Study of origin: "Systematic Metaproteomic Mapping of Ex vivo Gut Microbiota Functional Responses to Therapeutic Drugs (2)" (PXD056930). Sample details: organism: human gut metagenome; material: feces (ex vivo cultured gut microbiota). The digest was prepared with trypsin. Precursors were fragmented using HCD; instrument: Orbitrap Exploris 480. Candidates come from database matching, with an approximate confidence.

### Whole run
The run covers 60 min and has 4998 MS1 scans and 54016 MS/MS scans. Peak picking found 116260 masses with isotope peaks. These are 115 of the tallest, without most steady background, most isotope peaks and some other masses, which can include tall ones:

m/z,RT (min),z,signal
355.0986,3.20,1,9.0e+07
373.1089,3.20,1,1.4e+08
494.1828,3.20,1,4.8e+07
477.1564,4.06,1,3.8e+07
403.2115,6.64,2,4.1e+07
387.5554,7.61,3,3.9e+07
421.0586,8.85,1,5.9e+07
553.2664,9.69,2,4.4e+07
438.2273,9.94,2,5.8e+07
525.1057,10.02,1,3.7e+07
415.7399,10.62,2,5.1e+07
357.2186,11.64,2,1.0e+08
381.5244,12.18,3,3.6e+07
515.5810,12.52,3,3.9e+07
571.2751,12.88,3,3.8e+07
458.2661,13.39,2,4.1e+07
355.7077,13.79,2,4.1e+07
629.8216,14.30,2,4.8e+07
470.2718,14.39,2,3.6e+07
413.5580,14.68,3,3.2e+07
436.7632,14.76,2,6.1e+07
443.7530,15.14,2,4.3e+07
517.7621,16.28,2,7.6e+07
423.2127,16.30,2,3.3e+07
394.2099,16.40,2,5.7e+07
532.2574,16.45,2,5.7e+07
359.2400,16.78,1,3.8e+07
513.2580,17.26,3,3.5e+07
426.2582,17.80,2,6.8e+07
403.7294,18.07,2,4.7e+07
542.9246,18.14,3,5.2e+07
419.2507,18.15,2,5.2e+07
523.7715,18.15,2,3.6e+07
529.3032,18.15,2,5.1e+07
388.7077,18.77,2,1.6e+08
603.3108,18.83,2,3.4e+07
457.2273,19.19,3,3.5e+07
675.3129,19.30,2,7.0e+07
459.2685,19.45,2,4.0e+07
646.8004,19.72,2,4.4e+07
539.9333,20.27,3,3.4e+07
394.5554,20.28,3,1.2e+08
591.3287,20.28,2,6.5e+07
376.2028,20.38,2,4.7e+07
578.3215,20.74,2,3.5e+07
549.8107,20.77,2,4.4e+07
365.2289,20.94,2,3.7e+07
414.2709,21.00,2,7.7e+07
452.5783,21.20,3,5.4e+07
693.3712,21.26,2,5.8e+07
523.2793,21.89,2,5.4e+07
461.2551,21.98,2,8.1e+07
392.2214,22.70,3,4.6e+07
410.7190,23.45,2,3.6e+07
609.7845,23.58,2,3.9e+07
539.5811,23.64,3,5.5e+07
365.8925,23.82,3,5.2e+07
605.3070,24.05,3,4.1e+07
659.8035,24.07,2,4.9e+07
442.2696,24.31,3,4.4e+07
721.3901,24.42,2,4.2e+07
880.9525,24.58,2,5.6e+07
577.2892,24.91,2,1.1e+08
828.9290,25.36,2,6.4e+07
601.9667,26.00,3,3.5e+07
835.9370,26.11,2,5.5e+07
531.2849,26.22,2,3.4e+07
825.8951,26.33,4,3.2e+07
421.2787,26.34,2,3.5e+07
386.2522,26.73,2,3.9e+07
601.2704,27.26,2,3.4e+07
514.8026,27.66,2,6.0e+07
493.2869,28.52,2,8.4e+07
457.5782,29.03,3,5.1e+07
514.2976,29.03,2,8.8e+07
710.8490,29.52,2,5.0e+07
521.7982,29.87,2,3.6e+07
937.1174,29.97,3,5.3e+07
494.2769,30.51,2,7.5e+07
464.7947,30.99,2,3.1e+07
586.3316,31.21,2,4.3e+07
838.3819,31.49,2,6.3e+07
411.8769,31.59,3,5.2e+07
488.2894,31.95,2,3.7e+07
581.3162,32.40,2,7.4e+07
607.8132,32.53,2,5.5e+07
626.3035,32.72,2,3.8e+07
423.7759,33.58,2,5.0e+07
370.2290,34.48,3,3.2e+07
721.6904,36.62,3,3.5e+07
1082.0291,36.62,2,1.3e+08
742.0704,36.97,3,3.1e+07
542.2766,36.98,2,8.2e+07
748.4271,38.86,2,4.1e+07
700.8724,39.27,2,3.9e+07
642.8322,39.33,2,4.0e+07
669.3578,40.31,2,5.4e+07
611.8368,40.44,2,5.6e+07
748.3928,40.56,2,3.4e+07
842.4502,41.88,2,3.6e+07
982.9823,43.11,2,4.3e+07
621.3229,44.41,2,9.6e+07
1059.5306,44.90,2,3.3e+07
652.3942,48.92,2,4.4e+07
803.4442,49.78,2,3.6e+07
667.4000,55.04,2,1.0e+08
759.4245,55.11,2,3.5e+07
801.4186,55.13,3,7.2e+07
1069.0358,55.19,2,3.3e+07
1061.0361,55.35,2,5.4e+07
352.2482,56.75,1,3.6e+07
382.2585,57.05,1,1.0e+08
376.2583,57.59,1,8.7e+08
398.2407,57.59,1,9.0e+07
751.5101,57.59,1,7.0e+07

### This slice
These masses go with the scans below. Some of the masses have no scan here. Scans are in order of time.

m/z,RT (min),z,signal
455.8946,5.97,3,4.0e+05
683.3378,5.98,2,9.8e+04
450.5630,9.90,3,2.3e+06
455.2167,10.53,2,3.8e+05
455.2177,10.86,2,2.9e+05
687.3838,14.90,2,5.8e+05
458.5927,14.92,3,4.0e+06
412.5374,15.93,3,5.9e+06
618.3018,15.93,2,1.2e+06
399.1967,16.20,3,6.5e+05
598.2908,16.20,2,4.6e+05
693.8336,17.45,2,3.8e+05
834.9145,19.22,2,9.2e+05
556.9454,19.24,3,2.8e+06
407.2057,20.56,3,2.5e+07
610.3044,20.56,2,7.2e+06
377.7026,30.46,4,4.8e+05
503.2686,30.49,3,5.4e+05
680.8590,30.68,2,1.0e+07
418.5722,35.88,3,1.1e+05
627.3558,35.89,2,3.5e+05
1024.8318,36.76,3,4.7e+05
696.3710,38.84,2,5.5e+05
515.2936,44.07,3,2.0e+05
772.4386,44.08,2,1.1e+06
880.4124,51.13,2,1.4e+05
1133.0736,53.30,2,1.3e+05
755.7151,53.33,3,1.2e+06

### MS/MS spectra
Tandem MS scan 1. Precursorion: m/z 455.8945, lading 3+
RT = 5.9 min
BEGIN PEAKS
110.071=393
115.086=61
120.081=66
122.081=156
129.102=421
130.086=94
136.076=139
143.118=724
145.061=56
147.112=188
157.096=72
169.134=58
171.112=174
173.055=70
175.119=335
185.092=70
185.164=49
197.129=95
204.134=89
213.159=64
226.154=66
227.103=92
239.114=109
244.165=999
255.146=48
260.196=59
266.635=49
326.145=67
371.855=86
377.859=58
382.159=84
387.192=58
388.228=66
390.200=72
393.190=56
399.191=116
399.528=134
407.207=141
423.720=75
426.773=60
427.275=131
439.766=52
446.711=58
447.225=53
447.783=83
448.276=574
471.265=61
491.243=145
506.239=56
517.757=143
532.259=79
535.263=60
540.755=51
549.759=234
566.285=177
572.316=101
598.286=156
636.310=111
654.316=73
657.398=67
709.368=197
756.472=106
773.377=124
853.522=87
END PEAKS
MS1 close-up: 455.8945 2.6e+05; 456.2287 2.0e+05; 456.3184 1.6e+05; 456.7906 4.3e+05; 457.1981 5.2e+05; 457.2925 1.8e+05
ID: AVPSTHHTM[+15.9949]GGVR [0.99]
Fragment annotation: 143.118: a(2), 110.071: H immonium, 175.119: y(1), 549.759: y(10)++, 709.368: y(7)-CH4SO, 566.285: y(11)-CH4SO++, 171.112: b(2), 598.286: y(11)++, 517.757: y(10)-CH4SO++, 407.207: b(8)-H2O++, 399.528: y(11)+++ isotope, 773.377: y(7), 399.191: y(11)+++, 636.310: y(6), 572.316: y(6)-CH4SO, 326.145: internal STH, 388.228: y(4), 471.265: y(5)-CH4SO, 535.263: y(5), 387.192: y(7)++, 446.711: y(8)-H2O++, 506.239: y(9)++, 540.755: y(10)-H2O++

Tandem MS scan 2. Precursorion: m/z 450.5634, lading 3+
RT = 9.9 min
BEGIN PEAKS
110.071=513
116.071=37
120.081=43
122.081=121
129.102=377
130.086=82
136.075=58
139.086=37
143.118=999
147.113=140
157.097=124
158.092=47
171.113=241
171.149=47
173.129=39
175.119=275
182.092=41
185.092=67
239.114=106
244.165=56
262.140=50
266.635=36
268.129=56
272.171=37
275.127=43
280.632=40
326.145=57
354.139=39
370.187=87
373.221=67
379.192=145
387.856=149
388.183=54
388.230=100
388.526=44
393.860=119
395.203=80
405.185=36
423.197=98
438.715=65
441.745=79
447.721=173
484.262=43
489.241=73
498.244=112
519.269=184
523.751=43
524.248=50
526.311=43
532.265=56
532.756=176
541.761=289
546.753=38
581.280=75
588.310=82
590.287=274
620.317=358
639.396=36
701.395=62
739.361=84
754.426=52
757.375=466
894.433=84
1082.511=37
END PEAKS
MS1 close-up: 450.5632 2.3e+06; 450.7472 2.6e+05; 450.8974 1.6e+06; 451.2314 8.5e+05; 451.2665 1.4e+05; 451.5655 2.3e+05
Against scan 1, this peptide measures about 15.99 Da lighter. Recurring here: scan 1's b(2), y(1) and y(4). Shifted by that mass, divided by the ion's charge: that scan's y(5) to 519.269, y(6) to 620.317, y(7) to 757.375, y(7)++ to 379.192, y(9)++ to 498.244.
ID: AVPSTHHTMGGVR [0.99]
Fragment annotation: 143.118: a(2), 110.071: H immonium, 757.375: y(7), 129.102: internal GV-CO, 620.317: y(6), 541.761: y(10)++, 175.119: y(1), 590.287: y(11)++, 171.113: b(2), 519.269: y(5), 532.756: y(10)-H2O++, 447.721: y(8)++, 379.192: y(7)++, 157.097: internal GV, 393.860: y(11)+++, 498.244: y(9)++, 239.114: internal TH, 388.230: y(4), 423.197: internal PSTH, 370.187: y(7)-H2O++, 739.361: y(7)-H2O, 894.433: y(8), 581.280: y(11)-H2O++, 489.241: y(9)-H2O++, 185.092: internal PS, 438.715: y(8)-H2O++, 326.145: internal STH, 158.092: y(1)-NH3, 275.127: internal HH, 1082.511: y(10)

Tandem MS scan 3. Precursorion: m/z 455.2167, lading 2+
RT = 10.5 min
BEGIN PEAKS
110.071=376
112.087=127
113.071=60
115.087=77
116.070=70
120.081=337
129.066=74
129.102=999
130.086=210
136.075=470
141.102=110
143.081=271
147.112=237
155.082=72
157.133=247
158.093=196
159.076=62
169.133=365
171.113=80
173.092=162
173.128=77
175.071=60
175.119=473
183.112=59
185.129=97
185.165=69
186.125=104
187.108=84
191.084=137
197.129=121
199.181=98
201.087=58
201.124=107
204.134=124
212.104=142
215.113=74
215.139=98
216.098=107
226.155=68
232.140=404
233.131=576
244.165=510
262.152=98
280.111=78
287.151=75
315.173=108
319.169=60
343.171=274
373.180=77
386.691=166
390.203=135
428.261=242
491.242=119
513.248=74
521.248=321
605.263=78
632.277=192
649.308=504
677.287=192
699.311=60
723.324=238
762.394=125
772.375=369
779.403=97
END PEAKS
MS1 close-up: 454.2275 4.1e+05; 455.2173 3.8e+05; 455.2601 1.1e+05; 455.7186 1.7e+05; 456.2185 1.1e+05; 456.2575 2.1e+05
ID: M[+15.9949]IQMQSR [0.99]
Fragment annotation: 233.131: a(2), 649.308: y(5), 175.119: y(1), 521.248: y(4), 158.093: y(1)-NH3, 632.277: y(5)-NH3, 390.203: y(3), 112.087: R-NH3 immonium, 762.394: y(6), 197.129: b(2)-CH4SO, 262.152: y(2), 373.180: y(3)-NH3

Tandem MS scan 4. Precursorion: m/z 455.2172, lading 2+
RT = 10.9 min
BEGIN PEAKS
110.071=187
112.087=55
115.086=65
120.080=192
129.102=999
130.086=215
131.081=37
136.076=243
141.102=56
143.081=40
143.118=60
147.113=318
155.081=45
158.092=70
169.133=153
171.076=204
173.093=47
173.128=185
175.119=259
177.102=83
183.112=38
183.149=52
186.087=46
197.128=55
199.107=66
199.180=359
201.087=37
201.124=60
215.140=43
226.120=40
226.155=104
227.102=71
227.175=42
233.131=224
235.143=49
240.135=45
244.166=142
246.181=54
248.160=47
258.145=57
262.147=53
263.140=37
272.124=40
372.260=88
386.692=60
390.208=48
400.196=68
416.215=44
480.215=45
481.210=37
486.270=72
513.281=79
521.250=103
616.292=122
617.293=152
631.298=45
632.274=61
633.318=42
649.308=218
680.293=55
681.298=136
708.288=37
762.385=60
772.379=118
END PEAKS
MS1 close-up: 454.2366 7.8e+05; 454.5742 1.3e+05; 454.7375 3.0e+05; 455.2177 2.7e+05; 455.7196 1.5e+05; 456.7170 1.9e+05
The same precursor as scan 3 and at about the same time. The peaks in common include that scan's y(1), y(2), y(3), y(4), y(5) and y(6).
ID: M[+15.9949]IQMQSR [0.99]
Fragment annotation: 175.119: y(1), 233.131: a(2), 649.308: y(5), 521.250: y(4), 158.092: y(1)-NH3, 632.274: y(5)-NH3, 762.385: y(6), 197.128: b(2)-CH4SO, 112.087: R-NH3 immonium, 262.147: y(2), 390.208: y(3), 631.298: y(5)-H2O

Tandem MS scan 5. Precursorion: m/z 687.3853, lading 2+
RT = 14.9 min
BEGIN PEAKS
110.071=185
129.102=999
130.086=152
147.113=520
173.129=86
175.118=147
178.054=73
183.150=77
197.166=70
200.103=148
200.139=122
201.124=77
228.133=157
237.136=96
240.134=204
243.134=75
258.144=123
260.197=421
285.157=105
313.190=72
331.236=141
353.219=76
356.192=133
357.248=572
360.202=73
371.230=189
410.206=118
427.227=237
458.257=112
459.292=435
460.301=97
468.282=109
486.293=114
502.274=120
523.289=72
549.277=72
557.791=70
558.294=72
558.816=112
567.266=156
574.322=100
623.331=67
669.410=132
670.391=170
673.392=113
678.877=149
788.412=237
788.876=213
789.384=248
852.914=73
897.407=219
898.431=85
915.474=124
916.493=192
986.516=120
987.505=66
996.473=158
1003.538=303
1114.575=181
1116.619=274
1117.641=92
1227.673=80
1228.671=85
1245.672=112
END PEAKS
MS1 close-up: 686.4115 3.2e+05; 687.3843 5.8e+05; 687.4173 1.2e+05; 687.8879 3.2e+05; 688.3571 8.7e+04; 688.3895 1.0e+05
ID: KELSKDVDAQLK [0.99]
Fragment annotation: 129.102: y(1)-H2O, 147.113: y(1), 459.292: y(4), 260.197: y(2), 1003.538: y(9), 1116.619: y(10), 788.412: y(7), 240.134: b(2)-H2O, 916.493: y(8), 371.230: b(3), 1114.575: b(10), 130.086: y(1)-NH3, 678.877: parent-NH3++, 200.103: internal AQ, 915.474: b(8), 258.144: b(2), 986.516: b(9), 502.274: y(9)++, 673.392: y(6), 458.257: b(4), 558.816: y(10)++, 1245.672: y(11), 574.322: y(5), 173.129: internal LS-CO, 1228.671: b(11) isotope, 1227.673: b(11), 201.124: internal LS, 353.219: b(3)-H2O, 243.134: internal EL, 558.294: b(10)++ isotope, 549.277: b(10)-NH3++, 557.791: b(10)++, 623.331: y(11)++

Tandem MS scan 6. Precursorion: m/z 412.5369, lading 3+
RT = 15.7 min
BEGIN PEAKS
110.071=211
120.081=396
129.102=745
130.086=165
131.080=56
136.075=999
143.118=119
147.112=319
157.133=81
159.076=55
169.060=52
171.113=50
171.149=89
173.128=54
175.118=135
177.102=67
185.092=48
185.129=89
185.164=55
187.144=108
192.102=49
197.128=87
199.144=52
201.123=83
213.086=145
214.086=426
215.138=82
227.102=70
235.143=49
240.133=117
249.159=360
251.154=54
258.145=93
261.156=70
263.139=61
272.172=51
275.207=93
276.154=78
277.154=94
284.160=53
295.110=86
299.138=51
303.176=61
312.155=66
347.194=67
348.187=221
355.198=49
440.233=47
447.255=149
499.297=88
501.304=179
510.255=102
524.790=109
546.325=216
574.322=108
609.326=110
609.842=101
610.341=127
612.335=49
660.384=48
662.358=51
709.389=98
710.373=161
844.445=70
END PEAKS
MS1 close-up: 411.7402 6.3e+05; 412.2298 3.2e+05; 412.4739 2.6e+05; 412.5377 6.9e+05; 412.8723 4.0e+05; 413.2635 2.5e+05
ID: FM[+15.9949]PDVEPEKK [0.98]
Fragment annotation: 129.102: y(1)-H2O, 120.081: F immonium, 147.112: y(1), 501.304: y(4), 130.086: y(1)-NH3, 275.207: y(2), 295.110: b(2), 844.445: y(7), 251.154: y(4)++, 612.335: y(5)-H2O

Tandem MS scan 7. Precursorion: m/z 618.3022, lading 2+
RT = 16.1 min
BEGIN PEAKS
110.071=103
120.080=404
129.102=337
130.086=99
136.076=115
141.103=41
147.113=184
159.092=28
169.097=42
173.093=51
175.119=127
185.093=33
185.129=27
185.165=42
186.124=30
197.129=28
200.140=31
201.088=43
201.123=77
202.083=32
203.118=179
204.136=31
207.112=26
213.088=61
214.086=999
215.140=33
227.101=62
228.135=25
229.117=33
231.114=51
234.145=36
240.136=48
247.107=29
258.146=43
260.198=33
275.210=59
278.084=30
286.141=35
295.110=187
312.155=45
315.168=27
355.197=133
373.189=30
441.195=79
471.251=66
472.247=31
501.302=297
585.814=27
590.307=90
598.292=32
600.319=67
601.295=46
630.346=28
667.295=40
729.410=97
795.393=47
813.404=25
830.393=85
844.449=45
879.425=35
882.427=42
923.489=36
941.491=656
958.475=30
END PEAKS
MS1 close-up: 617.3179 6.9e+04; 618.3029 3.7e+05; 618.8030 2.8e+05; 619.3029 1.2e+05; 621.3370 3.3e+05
The same neutral mass as scan 6, at another charge and at about the same time. The peaks in common include scan 6's b(2), y(1), y(2), y(4) and y(7).
ID: FM[+15.9949]PDVEPEKK [0.99]
Fragment annotation: 941.491: y(8), 120.080: F immonium, 129.102: y(1)-H2O, 501.302: y(4), 295.110: b(2), 147.113: y(1), 355.197: internal PEK, 130.086: y(1)-NH3, 729.410: y(6), 441.195: internal PDVE, 471.251: y(8)++, 275.210: y(2), 231.114: b(2)-CH4SO, 312.155: internal PDV, 844.449: y(7), 667.295: internal PDVEPE, 923.489: y(8)-H2O, 630.346: y(5)

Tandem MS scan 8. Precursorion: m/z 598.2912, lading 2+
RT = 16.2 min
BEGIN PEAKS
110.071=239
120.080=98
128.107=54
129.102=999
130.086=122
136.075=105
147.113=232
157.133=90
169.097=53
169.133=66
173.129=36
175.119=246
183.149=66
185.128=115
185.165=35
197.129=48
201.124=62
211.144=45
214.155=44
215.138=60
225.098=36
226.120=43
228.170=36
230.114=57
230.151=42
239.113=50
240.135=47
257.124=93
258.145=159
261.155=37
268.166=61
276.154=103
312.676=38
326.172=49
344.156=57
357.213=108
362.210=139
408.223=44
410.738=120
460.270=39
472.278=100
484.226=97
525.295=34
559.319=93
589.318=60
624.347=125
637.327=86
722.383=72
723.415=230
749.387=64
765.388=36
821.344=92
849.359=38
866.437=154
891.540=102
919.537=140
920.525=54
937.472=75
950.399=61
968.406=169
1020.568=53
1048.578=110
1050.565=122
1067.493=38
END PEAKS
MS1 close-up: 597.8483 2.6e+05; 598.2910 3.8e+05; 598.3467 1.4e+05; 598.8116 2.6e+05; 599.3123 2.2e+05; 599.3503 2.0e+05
ID: KVFGEYQSHT [0.85]
Fragment annotation: 110.071: H immonium, 968.406: y(8), 136.075: Y immonium, 120.080: F immonium, 257.124: y(2), 821.344: y(7), 950.399: y(8)-H2O, 344.156: y(3), 239.113: y(2)-H2O, 211.144: b(2)-NH3, 228.170: b(2)

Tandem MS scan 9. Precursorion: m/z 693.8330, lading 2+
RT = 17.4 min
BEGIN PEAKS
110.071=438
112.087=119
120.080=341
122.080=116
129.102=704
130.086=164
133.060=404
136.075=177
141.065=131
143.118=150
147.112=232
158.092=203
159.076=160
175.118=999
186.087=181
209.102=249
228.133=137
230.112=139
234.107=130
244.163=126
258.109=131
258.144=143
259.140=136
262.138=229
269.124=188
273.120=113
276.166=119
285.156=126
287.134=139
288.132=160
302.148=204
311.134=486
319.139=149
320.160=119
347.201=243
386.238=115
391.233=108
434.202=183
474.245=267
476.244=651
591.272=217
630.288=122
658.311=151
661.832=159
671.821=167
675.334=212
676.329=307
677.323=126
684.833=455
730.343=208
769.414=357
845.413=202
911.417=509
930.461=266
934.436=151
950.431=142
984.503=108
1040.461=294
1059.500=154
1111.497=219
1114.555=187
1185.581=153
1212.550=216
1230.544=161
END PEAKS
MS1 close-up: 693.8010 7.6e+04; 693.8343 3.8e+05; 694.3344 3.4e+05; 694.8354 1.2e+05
ID: unidentified

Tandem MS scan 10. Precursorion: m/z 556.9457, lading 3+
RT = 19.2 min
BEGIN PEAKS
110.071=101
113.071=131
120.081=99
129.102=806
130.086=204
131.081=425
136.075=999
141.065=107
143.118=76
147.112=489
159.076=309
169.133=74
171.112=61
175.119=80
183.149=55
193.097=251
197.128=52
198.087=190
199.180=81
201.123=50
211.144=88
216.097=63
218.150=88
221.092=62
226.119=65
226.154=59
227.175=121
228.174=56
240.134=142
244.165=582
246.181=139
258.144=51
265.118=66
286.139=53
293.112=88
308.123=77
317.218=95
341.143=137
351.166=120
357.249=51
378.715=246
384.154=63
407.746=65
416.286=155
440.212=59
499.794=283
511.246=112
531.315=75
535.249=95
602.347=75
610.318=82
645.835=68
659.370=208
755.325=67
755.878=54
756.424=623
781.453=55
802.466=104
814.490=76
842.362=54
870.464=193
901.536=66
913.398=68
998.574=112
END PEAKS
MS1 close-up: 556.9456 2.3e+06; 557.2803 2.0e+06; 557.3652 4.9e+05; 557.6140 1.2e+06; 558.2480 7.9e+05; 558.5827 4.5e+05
ID: ASGYYEKNPGADVAVK [0.99]
Fragment annotation: 136.075: Y immonium, 129.102: y(1)-H2O, 756.424: y(8), 147.112: y(1), 131.081: a(2), 159.076: b(2), 193.097: internal GY-CO, 378.715: y(8)++, 659.370: y(7), 130.086: y(1)-NH3, 870.464: y(9), 198.087: b(3)-H2O, 416.286: y(4), 240.134: internal EK-H2O, 246.181: y(2), 341.143: internal PGAD, 511.246: internal PGADVA, 141.065: b(2)-H2O, 535.249: internal YEKN, 317.218: y(3), 293.112: internal YE, 308.123: internal SGY, 143.118: internal VA-CO, 602.347: y(6), 531.315: y(5), 645.835: y(12)++, 913.398: b(8), 265.118: internal YE-CO, 226.119: internal PGA, 216.097: b(3), 384.154: internal GYY, 221.092: internal GY, 171.112: internal VA, 440.212: internal PGADV, 755.878: y(14)++, 286.139: internal ADV, 258.144: internal EK

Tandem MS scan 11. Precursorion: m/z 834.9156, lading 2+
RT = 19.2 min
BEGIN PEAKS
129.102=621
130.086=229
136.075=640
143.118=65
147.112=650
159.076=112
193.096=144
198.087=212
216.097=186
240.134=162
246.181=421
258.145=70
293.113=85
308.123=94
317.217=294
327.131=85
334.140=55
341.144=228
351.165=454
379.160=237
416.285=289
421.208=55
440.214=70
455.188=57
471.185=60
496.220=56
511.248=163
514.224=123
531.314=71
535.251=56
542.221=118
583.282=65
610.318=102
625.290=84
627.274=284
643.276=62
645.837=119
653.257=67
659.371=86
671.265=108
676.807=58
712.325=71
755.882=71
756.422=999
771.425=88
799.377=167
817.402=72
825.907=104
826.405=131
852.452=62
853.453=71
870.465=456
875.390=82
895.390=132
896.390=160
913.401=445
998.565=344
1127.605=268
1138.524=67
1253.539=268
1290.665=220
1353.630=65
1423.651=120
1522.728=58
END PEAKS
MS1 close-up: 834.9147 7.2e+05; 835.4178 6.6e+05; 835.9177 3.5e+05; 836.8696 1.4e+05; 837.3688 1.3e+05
Same neutral mass as scan 10, in a different charge state and at about the same time. Recurring here: that scan's y(3), y(4), y(5), y(7), y(8), y(9), y(12)++ and y(14)++.
ID: ASGYYEKNPGADVAVK [0.99]
Fragment annotation: 756.422: y(8), 147.112: y(1), 136.075: Y immonium, 129.102: y(1)-H2O, 870.465: y(9), 351.165: a(4), 913.401: b(8), 246.181: y(2), 998.565: y(10), 317.217: y(3), 416.285: y(4), 627.274: b(12)++, 1253.539: b(12), 1127.605: y(11), 379.160: b(4), 130.086: y(1)-NH3, 341.144: internal PGAD, 1290.665: y(12), 198.087: b(3)-H2O, 216.097: b(3), 511.248: internal PGADVA, 240.134: internal EK-H2O, 895.390: b(8)-H2O, 826.405: parent-NH3++, 1423.651: b(14), 645.837: y(12)++, 542.221: b(5), 159.076: b(2), 671.265: b(6), 825.907: parent-H2O++, 308.123: internal SGY, 659.371: y(7), 293.113: internal YE, 327.131: internal YY, 531.314: y(5), 712.325: b(14)++, 755.882: y(14)++, 440.214: internal PGADV, 258.145: internal EK, 1138.524: b(11), 653.257: b(6)-H2O, 852.452: y(9)-H2O, 471.185: internal SGYY, 1522.728: b(15), 676.807: b(13)++, 535.251: internal YEKN, 421.208: internal YEK

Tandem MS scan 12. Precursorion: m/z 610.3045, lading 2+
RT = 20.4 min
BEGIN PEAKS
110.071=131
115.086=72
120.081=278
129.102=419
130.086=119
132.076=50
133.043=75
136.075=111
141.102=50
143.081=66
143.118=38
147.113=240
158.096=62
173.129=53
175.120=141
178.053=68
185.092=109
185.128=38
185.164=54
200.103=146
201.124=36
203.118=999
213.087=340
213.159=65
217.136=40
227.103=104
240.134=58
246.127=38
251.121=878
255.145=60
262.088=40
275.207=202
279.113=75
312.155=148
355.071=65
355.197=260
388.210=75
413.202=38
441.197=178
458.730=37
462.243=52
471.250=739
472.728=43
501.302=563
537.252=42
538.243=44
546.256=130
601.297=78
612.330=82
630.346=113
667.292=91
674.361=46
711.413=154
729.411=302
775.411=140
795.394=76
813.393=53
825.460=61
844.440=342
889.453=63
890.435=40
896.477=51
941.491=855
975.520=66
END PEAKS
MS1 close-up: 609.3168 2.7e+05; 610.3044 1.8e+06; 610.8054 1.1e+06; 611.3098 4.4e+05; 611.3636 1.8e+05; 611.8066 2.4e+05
Against scan 6, the neutral mass is about 15.99 Da lighter. Shared peaks include scan 6's y(1), y(2), y(4) and y(7). Moved by the same mass: scan 6's b(2) to 279.113.
ID: FMPDVEPEKK [0.99]
Fragment annotation: 251.121: a(2), 941.491: y(8), 471.250: y(8)++, 501.302: y(4), 129.102: y(1)-H2O, 844.440: y(7), 213.087: internal PD, 729.411: y(6), 120.081: F immonium, 355.197: internal PEK, 147.113: y(1), 275.207: y(2), 441.197: internal PDVE, 312.155: internal PDV, 130.086: y(1)-NH3, 630.346: y(5), 185.092: internal PD-CO, 227.103: internal EP, 667.292: internal PDVEPE, 612.330: y(5)-H2O, 601.297: parent-H2O++, 279.113: b(2), 462.243: y(8)-H2O++, 537.252: b(9)++

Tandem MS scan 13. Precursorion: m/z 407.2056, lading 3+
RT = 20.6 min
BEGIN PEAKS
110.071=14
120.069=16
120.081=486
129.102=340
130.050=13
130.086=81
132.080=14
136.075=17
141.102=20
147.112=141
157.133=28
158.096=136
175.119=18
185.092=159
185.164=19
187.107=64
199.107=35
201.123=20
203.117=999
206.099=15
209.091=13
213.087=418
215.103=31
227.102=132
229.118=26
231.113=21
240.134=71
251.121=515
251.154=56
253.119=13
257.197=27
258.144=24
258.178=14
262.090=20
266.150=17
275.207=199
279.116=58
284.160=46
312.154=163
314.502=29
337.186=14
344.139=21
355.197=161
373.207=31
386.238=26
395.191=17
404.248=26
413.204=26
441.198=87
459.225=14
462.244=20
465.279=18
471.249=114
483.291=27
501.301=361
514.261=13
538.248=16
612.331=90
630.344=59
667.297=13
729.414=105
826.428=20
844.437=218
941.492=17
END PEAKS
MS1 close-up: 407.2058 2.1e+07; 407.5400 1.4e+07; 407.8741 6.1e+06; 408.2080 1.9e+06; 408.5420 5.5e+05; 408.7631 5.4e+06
Same neutral mass as scan 12, at another charge and at about the same time. Shared peaks include that scan's y(1), y(2), y(4), y(5), y(6), y(7), y(8) and y(8)++.
ID: FMPDVEPEKK [0.99]
Fragment annotation: 251.121: a(2), 120.081: F immonium, 213.087: internal PD, 501.301: y(4), 129.102: y(1)-H2O, 844.437: y(7), 275.207: y(2), 312.154: internal PDV, 355.197: internal PEK, 185.092: internal PD-CO, 147.112: y(1), 227.102: internal EP, 471.249: y(8)++, 729.414: y(6), 612.331: y(5)-H2O, 441.198: internal PDVE, 130.086: y(1)-NH3, 240.134: internal EK-H2O, 187.107: internal DV-CO, 630.344: y(5), 279.116: b(2), 251.154: y(4)++, 199.107: internal EP-CO, 215.103: internal DV, 314.502: y(8)+++, 257.197: y(2)-H2O, 483.291: y(4)-H2O, 404.248: y(3), 229.118: internal VE, 386.238: y(3)-H2O, 258.144: internal EK, 826.428: y(7)-H2O, 201.123: internal VE-CO, 462.244: y(8)-H2O++, 941.492: y(8), 538.248: internal PDVEP, 258.178: y(2)-NH3, 337.186: internal PEK-H2O, 209.091: internal EP-H2O

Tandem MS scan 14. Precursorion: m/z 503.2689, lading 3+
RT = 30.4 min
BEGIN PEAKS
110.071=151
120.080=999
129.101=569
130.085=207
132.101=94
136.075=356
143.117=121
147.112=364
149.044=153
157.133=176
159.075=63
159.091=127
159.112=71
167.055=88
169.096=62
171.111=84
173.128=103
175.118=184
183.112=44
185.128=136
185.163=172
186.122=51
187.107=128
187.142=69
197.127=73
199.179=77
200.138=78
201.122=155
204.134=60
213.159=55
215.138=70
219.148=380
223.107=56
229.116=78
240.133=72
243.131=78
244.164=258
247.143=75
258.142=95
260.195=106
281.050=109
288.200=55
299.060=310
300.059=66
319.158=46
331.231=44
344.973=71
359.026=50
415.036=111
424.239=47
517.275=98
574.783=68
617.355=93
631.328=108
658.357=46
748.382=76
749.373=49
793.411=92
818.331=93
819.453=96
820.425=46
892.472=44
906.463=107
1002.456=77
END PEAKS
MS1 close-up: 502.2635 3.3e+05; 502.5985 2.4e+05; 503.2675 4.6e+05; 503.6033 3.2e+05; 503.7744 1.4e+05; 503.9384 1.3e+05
ID: FVIDADHEHIAIK [0.99]
Fragment annotation: 120.080: F immonium, 129.101: y(1)-H2O, 219.148: a(2), 147.112: y(1), 130.085: y(1)-NH3, 110.071: H immonium, 631.328: y(11)++, 260.195: y(2), 517.275: y(9)++, 247.143: b(2), 574.783: y(10)++, 424.239: y(7)++, 331.231: y(3)

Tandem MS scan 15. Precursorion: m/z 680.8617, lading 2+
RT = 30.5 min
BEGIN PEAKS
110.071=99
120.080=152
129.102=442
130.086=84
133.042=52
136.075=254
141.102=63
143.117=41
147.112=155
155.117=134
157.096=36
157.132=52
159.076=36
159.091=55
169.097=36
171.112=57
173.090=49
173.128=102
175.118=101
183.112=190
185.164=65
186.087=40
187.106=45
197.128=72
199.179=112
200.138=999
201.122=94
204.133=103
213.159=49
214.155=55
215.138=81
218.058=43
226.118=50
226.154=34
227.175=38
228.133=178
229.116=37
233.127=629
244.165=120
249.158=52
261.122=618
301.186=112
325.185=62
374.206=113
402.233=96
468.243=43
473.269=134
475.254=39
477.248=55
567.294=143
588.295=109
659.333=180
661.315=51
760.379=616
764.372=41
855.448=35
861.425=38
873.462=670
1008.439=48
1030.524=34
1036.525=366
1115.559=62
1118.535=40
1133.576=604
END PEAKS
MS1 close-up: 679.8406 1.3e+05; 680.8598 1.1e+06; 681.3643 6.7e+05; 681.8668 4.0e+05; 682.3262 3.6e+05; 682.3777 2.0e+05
ID: NLPYITADATGPK [0.99]
Fragment annotation: 200.138: a(2), 873.462: y(9), 233.127: internal PY-CO, 261.122: internal PY, 760.379: y(8), 1133.576: y(11), 129.102: y(1)-H2O, 1036.525: y(10), 136.075: Y immonium, 659.333: y(7), 228.133: b(2), 147.112: y(1), 567.294: y(11)++, 473.269: y(5), 244.165: y(2), 374.206: internal LPY, 301.186: y(3), 588.295: y(6), 402.233: y(4), 130.086: y(1)-NH3, 215.138: internal IT, 197.128: internal IT-H2O, 325.185: b(3), 1115.559: y(11)-H2O, 661.315: internal PYITAD, 173.090: internal TA, 475.254: internal PYIT, 159.076: internal TG, 855.448: y(9)-H2O, 226.154: y(2)-H2O

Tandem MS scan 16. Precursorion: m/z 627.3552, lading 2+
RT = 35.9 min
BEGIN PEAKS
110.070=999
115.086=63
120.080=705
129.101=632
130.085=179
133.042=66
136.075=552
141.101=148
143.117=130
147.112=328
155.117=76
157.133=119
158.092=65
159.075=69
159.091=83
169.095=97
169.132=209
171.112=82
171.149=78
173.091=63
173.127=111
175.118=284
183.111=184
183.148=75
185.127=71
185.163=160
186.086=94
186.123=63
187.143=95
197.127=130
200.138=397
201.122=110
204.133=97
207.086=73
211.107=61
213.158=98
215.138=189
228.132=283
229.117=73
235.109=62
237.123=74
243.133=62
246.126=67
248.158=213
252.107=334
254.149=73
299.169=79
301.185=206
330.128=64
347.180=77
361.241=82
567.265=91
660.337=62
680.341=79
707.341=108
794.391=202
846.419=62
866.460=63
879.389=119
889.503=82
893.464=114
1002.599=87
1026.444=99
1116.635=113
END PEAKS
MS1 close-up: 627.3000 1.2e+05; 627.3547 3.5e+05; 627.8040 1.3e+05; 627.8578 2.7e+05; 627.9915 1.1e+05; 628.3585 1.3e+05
ID: HNLAMLNVLTK [0.99]
Fragment annotation: 110.070: H immonium, 129.101: y(1)-H2O, 252.107: b(2), 147.112: y(1), 248.158: y(2), 794.391: b(7), 130.085: y(1)-NH3, 893.464: b(8), 1116.635: y(10), 567.265: b(5), 1002.599: y(9), 889.503: y(8), 361.241: y(3), 299.169: internal NLA, 347.180: b(3)-H2O

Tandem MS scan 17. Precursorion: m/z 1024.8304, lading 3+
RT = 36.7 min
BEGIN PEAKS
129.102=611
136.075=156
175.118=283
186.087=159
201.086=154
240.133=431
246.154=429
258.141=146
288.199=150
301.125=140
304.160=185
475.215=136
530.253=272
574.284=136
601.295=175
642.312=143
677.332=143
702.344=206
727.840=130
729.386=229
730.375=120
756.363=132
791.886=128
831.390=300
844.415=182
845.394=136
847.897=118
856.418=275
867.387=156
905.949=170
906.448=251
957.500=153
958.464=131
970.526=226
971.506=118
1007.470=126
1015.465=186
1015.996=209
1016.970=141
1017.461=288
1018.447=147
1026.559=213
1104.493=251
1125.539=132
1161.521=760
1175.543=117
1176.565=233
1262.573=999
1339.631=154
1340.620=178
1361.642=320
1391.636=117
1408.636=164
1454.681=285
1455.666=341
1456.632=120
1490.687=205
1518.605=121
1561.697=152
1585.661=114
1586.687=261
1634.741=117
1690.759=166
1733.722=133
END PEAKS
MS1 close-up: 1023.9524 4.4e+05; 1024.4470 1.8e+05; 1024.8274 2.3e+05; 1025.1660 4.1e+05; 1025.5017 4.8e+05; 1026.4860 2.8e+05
ID: no confident match

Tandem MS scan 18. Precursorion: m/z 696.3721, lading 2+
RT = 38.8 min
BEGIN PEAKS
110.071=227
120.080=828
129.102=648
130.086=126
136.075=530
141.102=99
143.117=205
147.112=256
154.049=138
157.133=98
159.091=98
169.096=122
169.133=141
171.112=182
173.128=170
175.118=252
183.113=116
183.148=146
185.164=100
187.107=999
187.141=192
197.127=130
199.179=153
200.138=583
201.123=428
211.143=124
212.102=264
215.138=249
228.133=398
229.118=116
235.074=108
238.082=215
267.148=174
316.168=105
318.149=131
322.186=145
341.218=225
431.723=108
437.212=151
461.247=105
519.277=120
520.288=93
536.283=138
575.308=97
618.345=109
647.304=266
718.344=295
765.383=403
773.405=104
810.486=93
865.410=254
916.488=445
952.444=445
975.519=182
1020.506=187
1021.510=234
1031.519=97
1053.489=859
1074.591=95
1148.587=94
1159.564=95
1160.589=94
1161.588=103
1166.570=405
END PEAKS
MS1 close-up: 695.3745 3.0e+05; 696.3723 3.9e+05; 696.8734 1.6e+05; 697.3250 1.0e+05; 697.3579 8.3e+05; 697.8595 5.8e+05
ID: DLHAVTGAPLVMPA [0.99]
Fragment annotation: 187.107: y(2), 201.123: a(2), 765.383: b(8), 110.071: H immonium, 975.519: b(10), 437.212: b(4), 536.283: b(5), 318.149: y(3), 169.096: y(2)-H2O, 229.118: b(2), 431.723: b(9)++, 1074.591: b(11)

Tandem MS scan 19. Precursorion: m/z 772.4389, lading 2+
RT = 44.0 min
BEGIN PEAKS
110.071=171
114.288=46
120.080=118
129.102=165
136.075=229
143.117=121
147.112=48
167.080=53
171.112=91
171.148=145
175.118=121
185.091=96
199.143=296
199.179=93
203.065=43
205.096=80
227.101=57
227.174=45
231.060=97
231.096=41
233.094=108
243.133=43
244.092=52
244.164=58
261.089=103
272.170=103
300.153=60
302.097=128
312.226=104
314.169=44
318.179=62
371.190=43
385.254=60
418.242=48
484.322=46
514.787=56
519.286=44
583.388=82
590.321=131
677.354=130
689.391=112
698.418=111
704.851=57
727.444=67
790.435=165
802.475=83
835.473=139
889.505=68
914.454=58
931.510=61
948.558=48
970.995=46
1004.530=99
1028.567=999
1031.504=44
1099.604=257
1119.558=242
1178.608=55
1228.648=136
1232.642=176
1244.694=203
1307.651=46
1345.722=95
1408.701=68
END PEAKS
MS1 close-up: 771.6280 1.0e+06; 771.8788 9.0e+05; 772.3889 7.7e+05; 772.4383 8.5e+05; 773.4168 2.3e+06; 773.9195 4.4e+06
ID: VVIIDDVISAGTSVR [0.99]
Fragment annotation: 199.143: b(2), 1119.558: y(11), 1232.642: y(12), 790.435: y(8), 171.148: a(2), 590.321: y(6), 677.354: y(7), 175.118: y(1), 312.226: b(3), 1004.530: y(10), 1345.722: y(13), 889.505: y(9), 519.286: y(5)
Probable co-eluting peptide: DDALKLDPYNEETGITEDDIHDVVLPR/4 at m/z 771.38, with 231.060: b(2), 272.170: y(2), 302.097: b(3), 385.254: y(3), 484.322: y(4), 583.388: y(5), 698.418: y(6), 835.473: y(7), 948.558: y(8), 1031.504: b(9), 1178.608: y(10), 1307.651: y(11), 1408.701: y(12)

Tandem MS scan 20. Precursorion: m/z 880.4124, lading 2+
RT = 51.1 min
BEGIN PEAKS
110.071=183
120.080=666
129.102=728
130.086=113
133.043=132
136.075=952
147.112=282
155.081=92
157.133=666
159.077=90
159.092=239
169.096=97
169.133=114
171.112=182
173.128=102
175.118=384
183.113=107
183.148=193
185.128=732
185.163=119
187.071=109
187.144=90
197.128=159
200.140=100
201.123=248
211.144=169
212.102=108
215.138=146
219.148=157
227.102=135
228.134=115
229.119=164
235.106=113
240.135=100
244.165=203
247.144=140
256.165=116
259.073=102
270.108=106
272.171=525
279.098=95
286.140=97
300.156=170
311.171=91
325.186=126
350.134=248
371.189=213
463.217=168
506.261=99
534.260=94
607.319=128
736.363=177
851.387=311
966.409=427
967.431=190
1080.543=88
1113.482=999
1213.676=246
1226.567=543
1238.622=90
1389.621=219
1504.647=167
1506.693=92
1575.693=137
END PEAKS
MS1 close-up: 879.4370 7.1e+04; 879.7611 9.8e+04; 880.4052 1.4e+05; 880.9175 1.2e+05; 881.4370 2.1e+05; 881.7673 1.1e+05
ID: ALADYLFDDESLMTR [0.99]
Fragment annotation: 1113.482: y(9), 136.075: Y immonium, 185.128: b(2), 157.133: a(2), 120.080: F immonium, 1226.567: y(10), 966.409: y(8), 175.118: y(1), 851.387: y(7), 350.134: internal ADY, 201.123: internal SL, 1389.621: y(11), 371.189: b(4), 736.363: y(6), 300.156: internal LAD, 463.217: internal LADY, 1504.647: y(12), 1575.693: y(13), 607.319: y(5), 256.165: b(3), 187.071: internal AD, 183.113: internal SL-H2O, 173.128: internal SL-CO, 506.261: a(5), 279.098: internal DY, 534.260: b(5), 159.077: internal AD-CO

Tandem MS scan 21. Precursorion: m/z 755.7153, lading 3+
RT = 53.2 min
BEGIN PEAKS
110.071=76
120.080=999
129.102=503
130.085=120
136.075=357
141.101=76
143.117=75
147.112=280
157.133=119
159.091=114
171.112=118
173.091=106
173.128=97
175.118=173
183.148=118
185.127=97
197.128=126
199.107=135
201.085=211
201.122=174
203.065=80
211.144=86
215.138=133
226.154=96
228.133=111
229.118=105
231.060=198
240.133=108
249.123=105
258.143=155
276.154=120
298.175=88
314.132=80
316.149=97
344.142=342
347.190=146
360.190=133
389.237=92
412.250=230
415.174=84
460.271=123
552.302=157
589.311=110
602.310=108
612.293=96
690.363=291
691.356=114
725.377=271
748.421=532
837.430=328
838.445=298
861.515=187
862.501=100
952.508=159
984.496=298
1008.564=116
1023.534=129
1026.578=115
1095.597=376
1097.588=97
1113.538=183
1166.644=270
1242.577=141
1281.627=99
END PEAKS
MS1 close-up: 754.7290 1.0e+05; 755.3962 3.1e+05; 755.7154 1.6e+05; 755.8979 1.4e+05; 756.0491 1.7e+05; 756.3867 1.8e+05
ID: KPSVPTDLNAEEFFTELAEK [0.99]
Fragment annotation: 120.080: F immonium, 129.102: y(1)-H2O, 837.430: y(7), 984.496: y(8), 690.363: y(6), 147.112: y(1), 725.377: b(7), 412.250: b(4), 1113.538: y(9), 952.508: b(9), 258.143: y(2)-H2O, 347.190: y(3), 1242.577: y(10), 1023.534: b(10), 460.271: y(4), 276.154: y(2), 130.085: y(1)-NH3, 589.311: y(5), 1281.627: b(12), 612.293: internal PTDLNA, 226.154: b(2), 298.175: internal VPT, 314.132: internal PTD

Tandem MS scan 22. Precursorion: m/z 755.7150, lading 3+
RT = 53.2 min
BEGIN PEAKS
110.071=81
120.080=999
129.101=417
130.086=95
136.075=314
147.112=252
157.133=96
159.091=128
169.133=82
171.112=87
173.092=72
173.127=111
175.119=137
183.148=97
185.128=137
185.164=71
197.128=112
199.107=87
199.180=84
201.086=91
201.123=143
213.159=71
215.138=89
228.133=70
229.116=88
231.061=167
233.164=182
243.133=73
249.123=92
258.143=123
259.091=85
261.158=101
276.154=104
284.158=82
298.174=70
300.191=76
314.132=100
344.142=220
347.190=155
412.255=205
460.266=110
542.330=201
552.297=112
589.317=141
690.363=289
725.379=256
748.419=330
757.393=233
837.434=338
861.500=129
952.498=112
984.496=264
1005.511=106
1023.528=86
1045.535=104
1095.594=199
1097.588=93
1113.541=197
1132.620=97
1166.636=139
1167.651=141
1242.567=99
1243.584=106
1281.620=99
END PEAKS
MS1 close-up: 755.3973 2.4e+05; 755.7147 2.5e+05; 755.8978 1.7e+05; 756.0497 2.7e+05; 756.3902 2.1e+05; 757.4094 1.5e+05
The same precursor as scan 21 and at about the same time. Shared peaks include that scan's y(2), y(3), y(5), y(6), y(7), y(8), y(9) and y(10).
ID: KPSVPTDLNAEEFFTELAEK [0.99]
Fragment annotation: 120.080: F immonium, 129.101: y(1)-H2O, 837.434: y(7), 690.363: y(6), 984.496: y(8), 725.379: b(7), 147.112: y(1), 412.255: b(4), 1113.541: y(9), 347.190: y(3), 589.317: y(5), 258.143: y(2)-H2O, 952.498: b(9), 276.154: y(2), 314.132: internal PTD, 1242.567: y(10), 1281.620: b(12), 130.086: y(1)-NH3, 1023.528: b(10), 284.158: internal PSV, 298.174: internal VPT

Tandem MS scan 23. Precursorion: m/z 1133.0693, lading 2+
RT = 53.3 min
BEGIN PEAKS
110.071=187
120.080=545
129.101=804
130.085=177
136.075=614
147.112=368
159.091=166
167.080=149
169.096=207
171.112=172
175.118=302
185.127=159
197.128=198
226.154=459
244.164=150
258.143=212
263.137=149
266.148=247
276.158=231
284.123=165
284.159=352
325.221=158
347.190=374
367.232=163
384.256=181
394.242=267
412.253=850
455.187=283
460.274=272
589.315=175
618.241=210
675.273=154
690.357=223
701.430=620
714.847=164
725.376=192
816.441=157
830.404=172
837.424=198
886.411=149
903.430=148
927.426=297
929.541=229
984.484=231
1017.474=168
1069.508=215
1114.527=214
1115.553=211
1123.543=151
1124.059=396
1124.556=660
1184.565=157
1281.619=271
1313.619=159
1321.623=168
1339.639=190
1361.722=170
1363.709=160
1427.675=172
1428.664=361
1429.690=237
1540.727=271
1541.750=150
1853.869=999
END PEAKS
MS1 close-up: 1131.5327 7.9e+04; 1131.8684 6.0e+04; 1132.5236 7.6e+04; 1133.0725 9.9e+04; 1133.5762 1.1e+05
The same neutral mass as scan 21, at another charge and at about the same time. The peaks in common include that scan's y(1), y(2), y(3), y(4), y(5), y(6), y(7) and y(8).
ID: KPSVPTDLNAEEFFTELAEK [0.98]
Fragment annotation: 1853.869: y(16), 412.253: b(4), 129.101: y(1)-H2O, 1124.556: parent-NH3++, 120.080: F immonium, 226.154: b(2), 1124.059: parent-H2O++, 347.190: y(3), 147.112: y(1), 1428.664: b(13), 284.159: internal PSV, 927.426: y(16)++, 460.274: y(4), 1281.619: b(12), 1540.727: y(13), 394.242: b(4)-H2O, 266.148: internal PSV-H2O, 276.158: y(2), 984.484: y(8), 690.357: y(6), 258.143: y(2)-H2O, 197.128: internal VP, 837.424: y(7), 725.376: b(7), 384.256: a(4), 130.085: y(1)-NH3, 589.315: y(5), 830.404: b(15)-NH3++, 1427.675: y(12), 714.847: b(13)++, 1313.619: y(11), 185.127: internal LA, 903.430: b(16)++

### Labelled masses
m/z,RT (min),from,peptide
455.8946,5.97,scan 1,AVPSTHHTM[+15.9949]GGVR
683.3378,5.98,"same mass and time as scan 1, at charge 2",AVPSTHHTM[+15.9949]GGVR
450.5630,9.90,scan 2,AVPSTHHTMGGVR
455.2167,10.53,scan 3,M[+15.9949]IQMQSR
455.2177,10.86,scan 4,M[+15.9949]IQMQSR
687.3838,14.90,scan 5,KELSKDVDAQLK
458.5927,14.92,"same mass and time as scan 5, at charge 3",KELSKDVDAQLK
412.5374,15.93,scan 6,FM[+15.9949]PDVEPEKK
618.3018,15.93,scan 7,FM[+15.9949]PDVEPEKK
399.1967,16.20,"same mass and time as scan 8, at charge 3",KVFGEYQSHT
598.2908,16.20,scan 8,KVFGEYQSHT
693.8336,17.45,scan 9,not assigned
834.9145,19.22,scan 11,ASGYYEKNPGADVAVK
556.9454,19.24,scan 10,ASGYYEKNPGADVAVK
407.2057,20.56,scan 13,FMPDVEPEKK
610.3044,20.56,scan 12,FMPDVEPEKK
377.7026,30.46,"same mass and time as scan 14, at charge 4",FVIDADHEHIAIK
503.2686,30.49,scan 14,FVIDADHEHIAIK
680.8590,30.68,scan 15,NLPYITADATGPK
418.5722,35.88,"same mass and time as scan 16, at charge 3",HNLAMLNVLTK
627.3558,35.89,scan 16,HNLAMLNVLTK
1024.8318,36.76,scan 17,not assigned
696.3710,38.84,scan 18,DLHAVTGAPLVMPA
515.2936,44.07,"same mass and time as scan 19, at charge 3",VVIIDDVISAGTSVR
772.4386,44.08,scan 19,VVIIDDVISAGTSVR
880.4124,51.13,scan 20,ALADYLFDDESLMTR
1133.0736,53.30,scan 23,KPSVPTDLNAEEFFTELAEK
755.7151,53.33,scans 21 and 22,KPSVPTDLNAEEFFTELAEK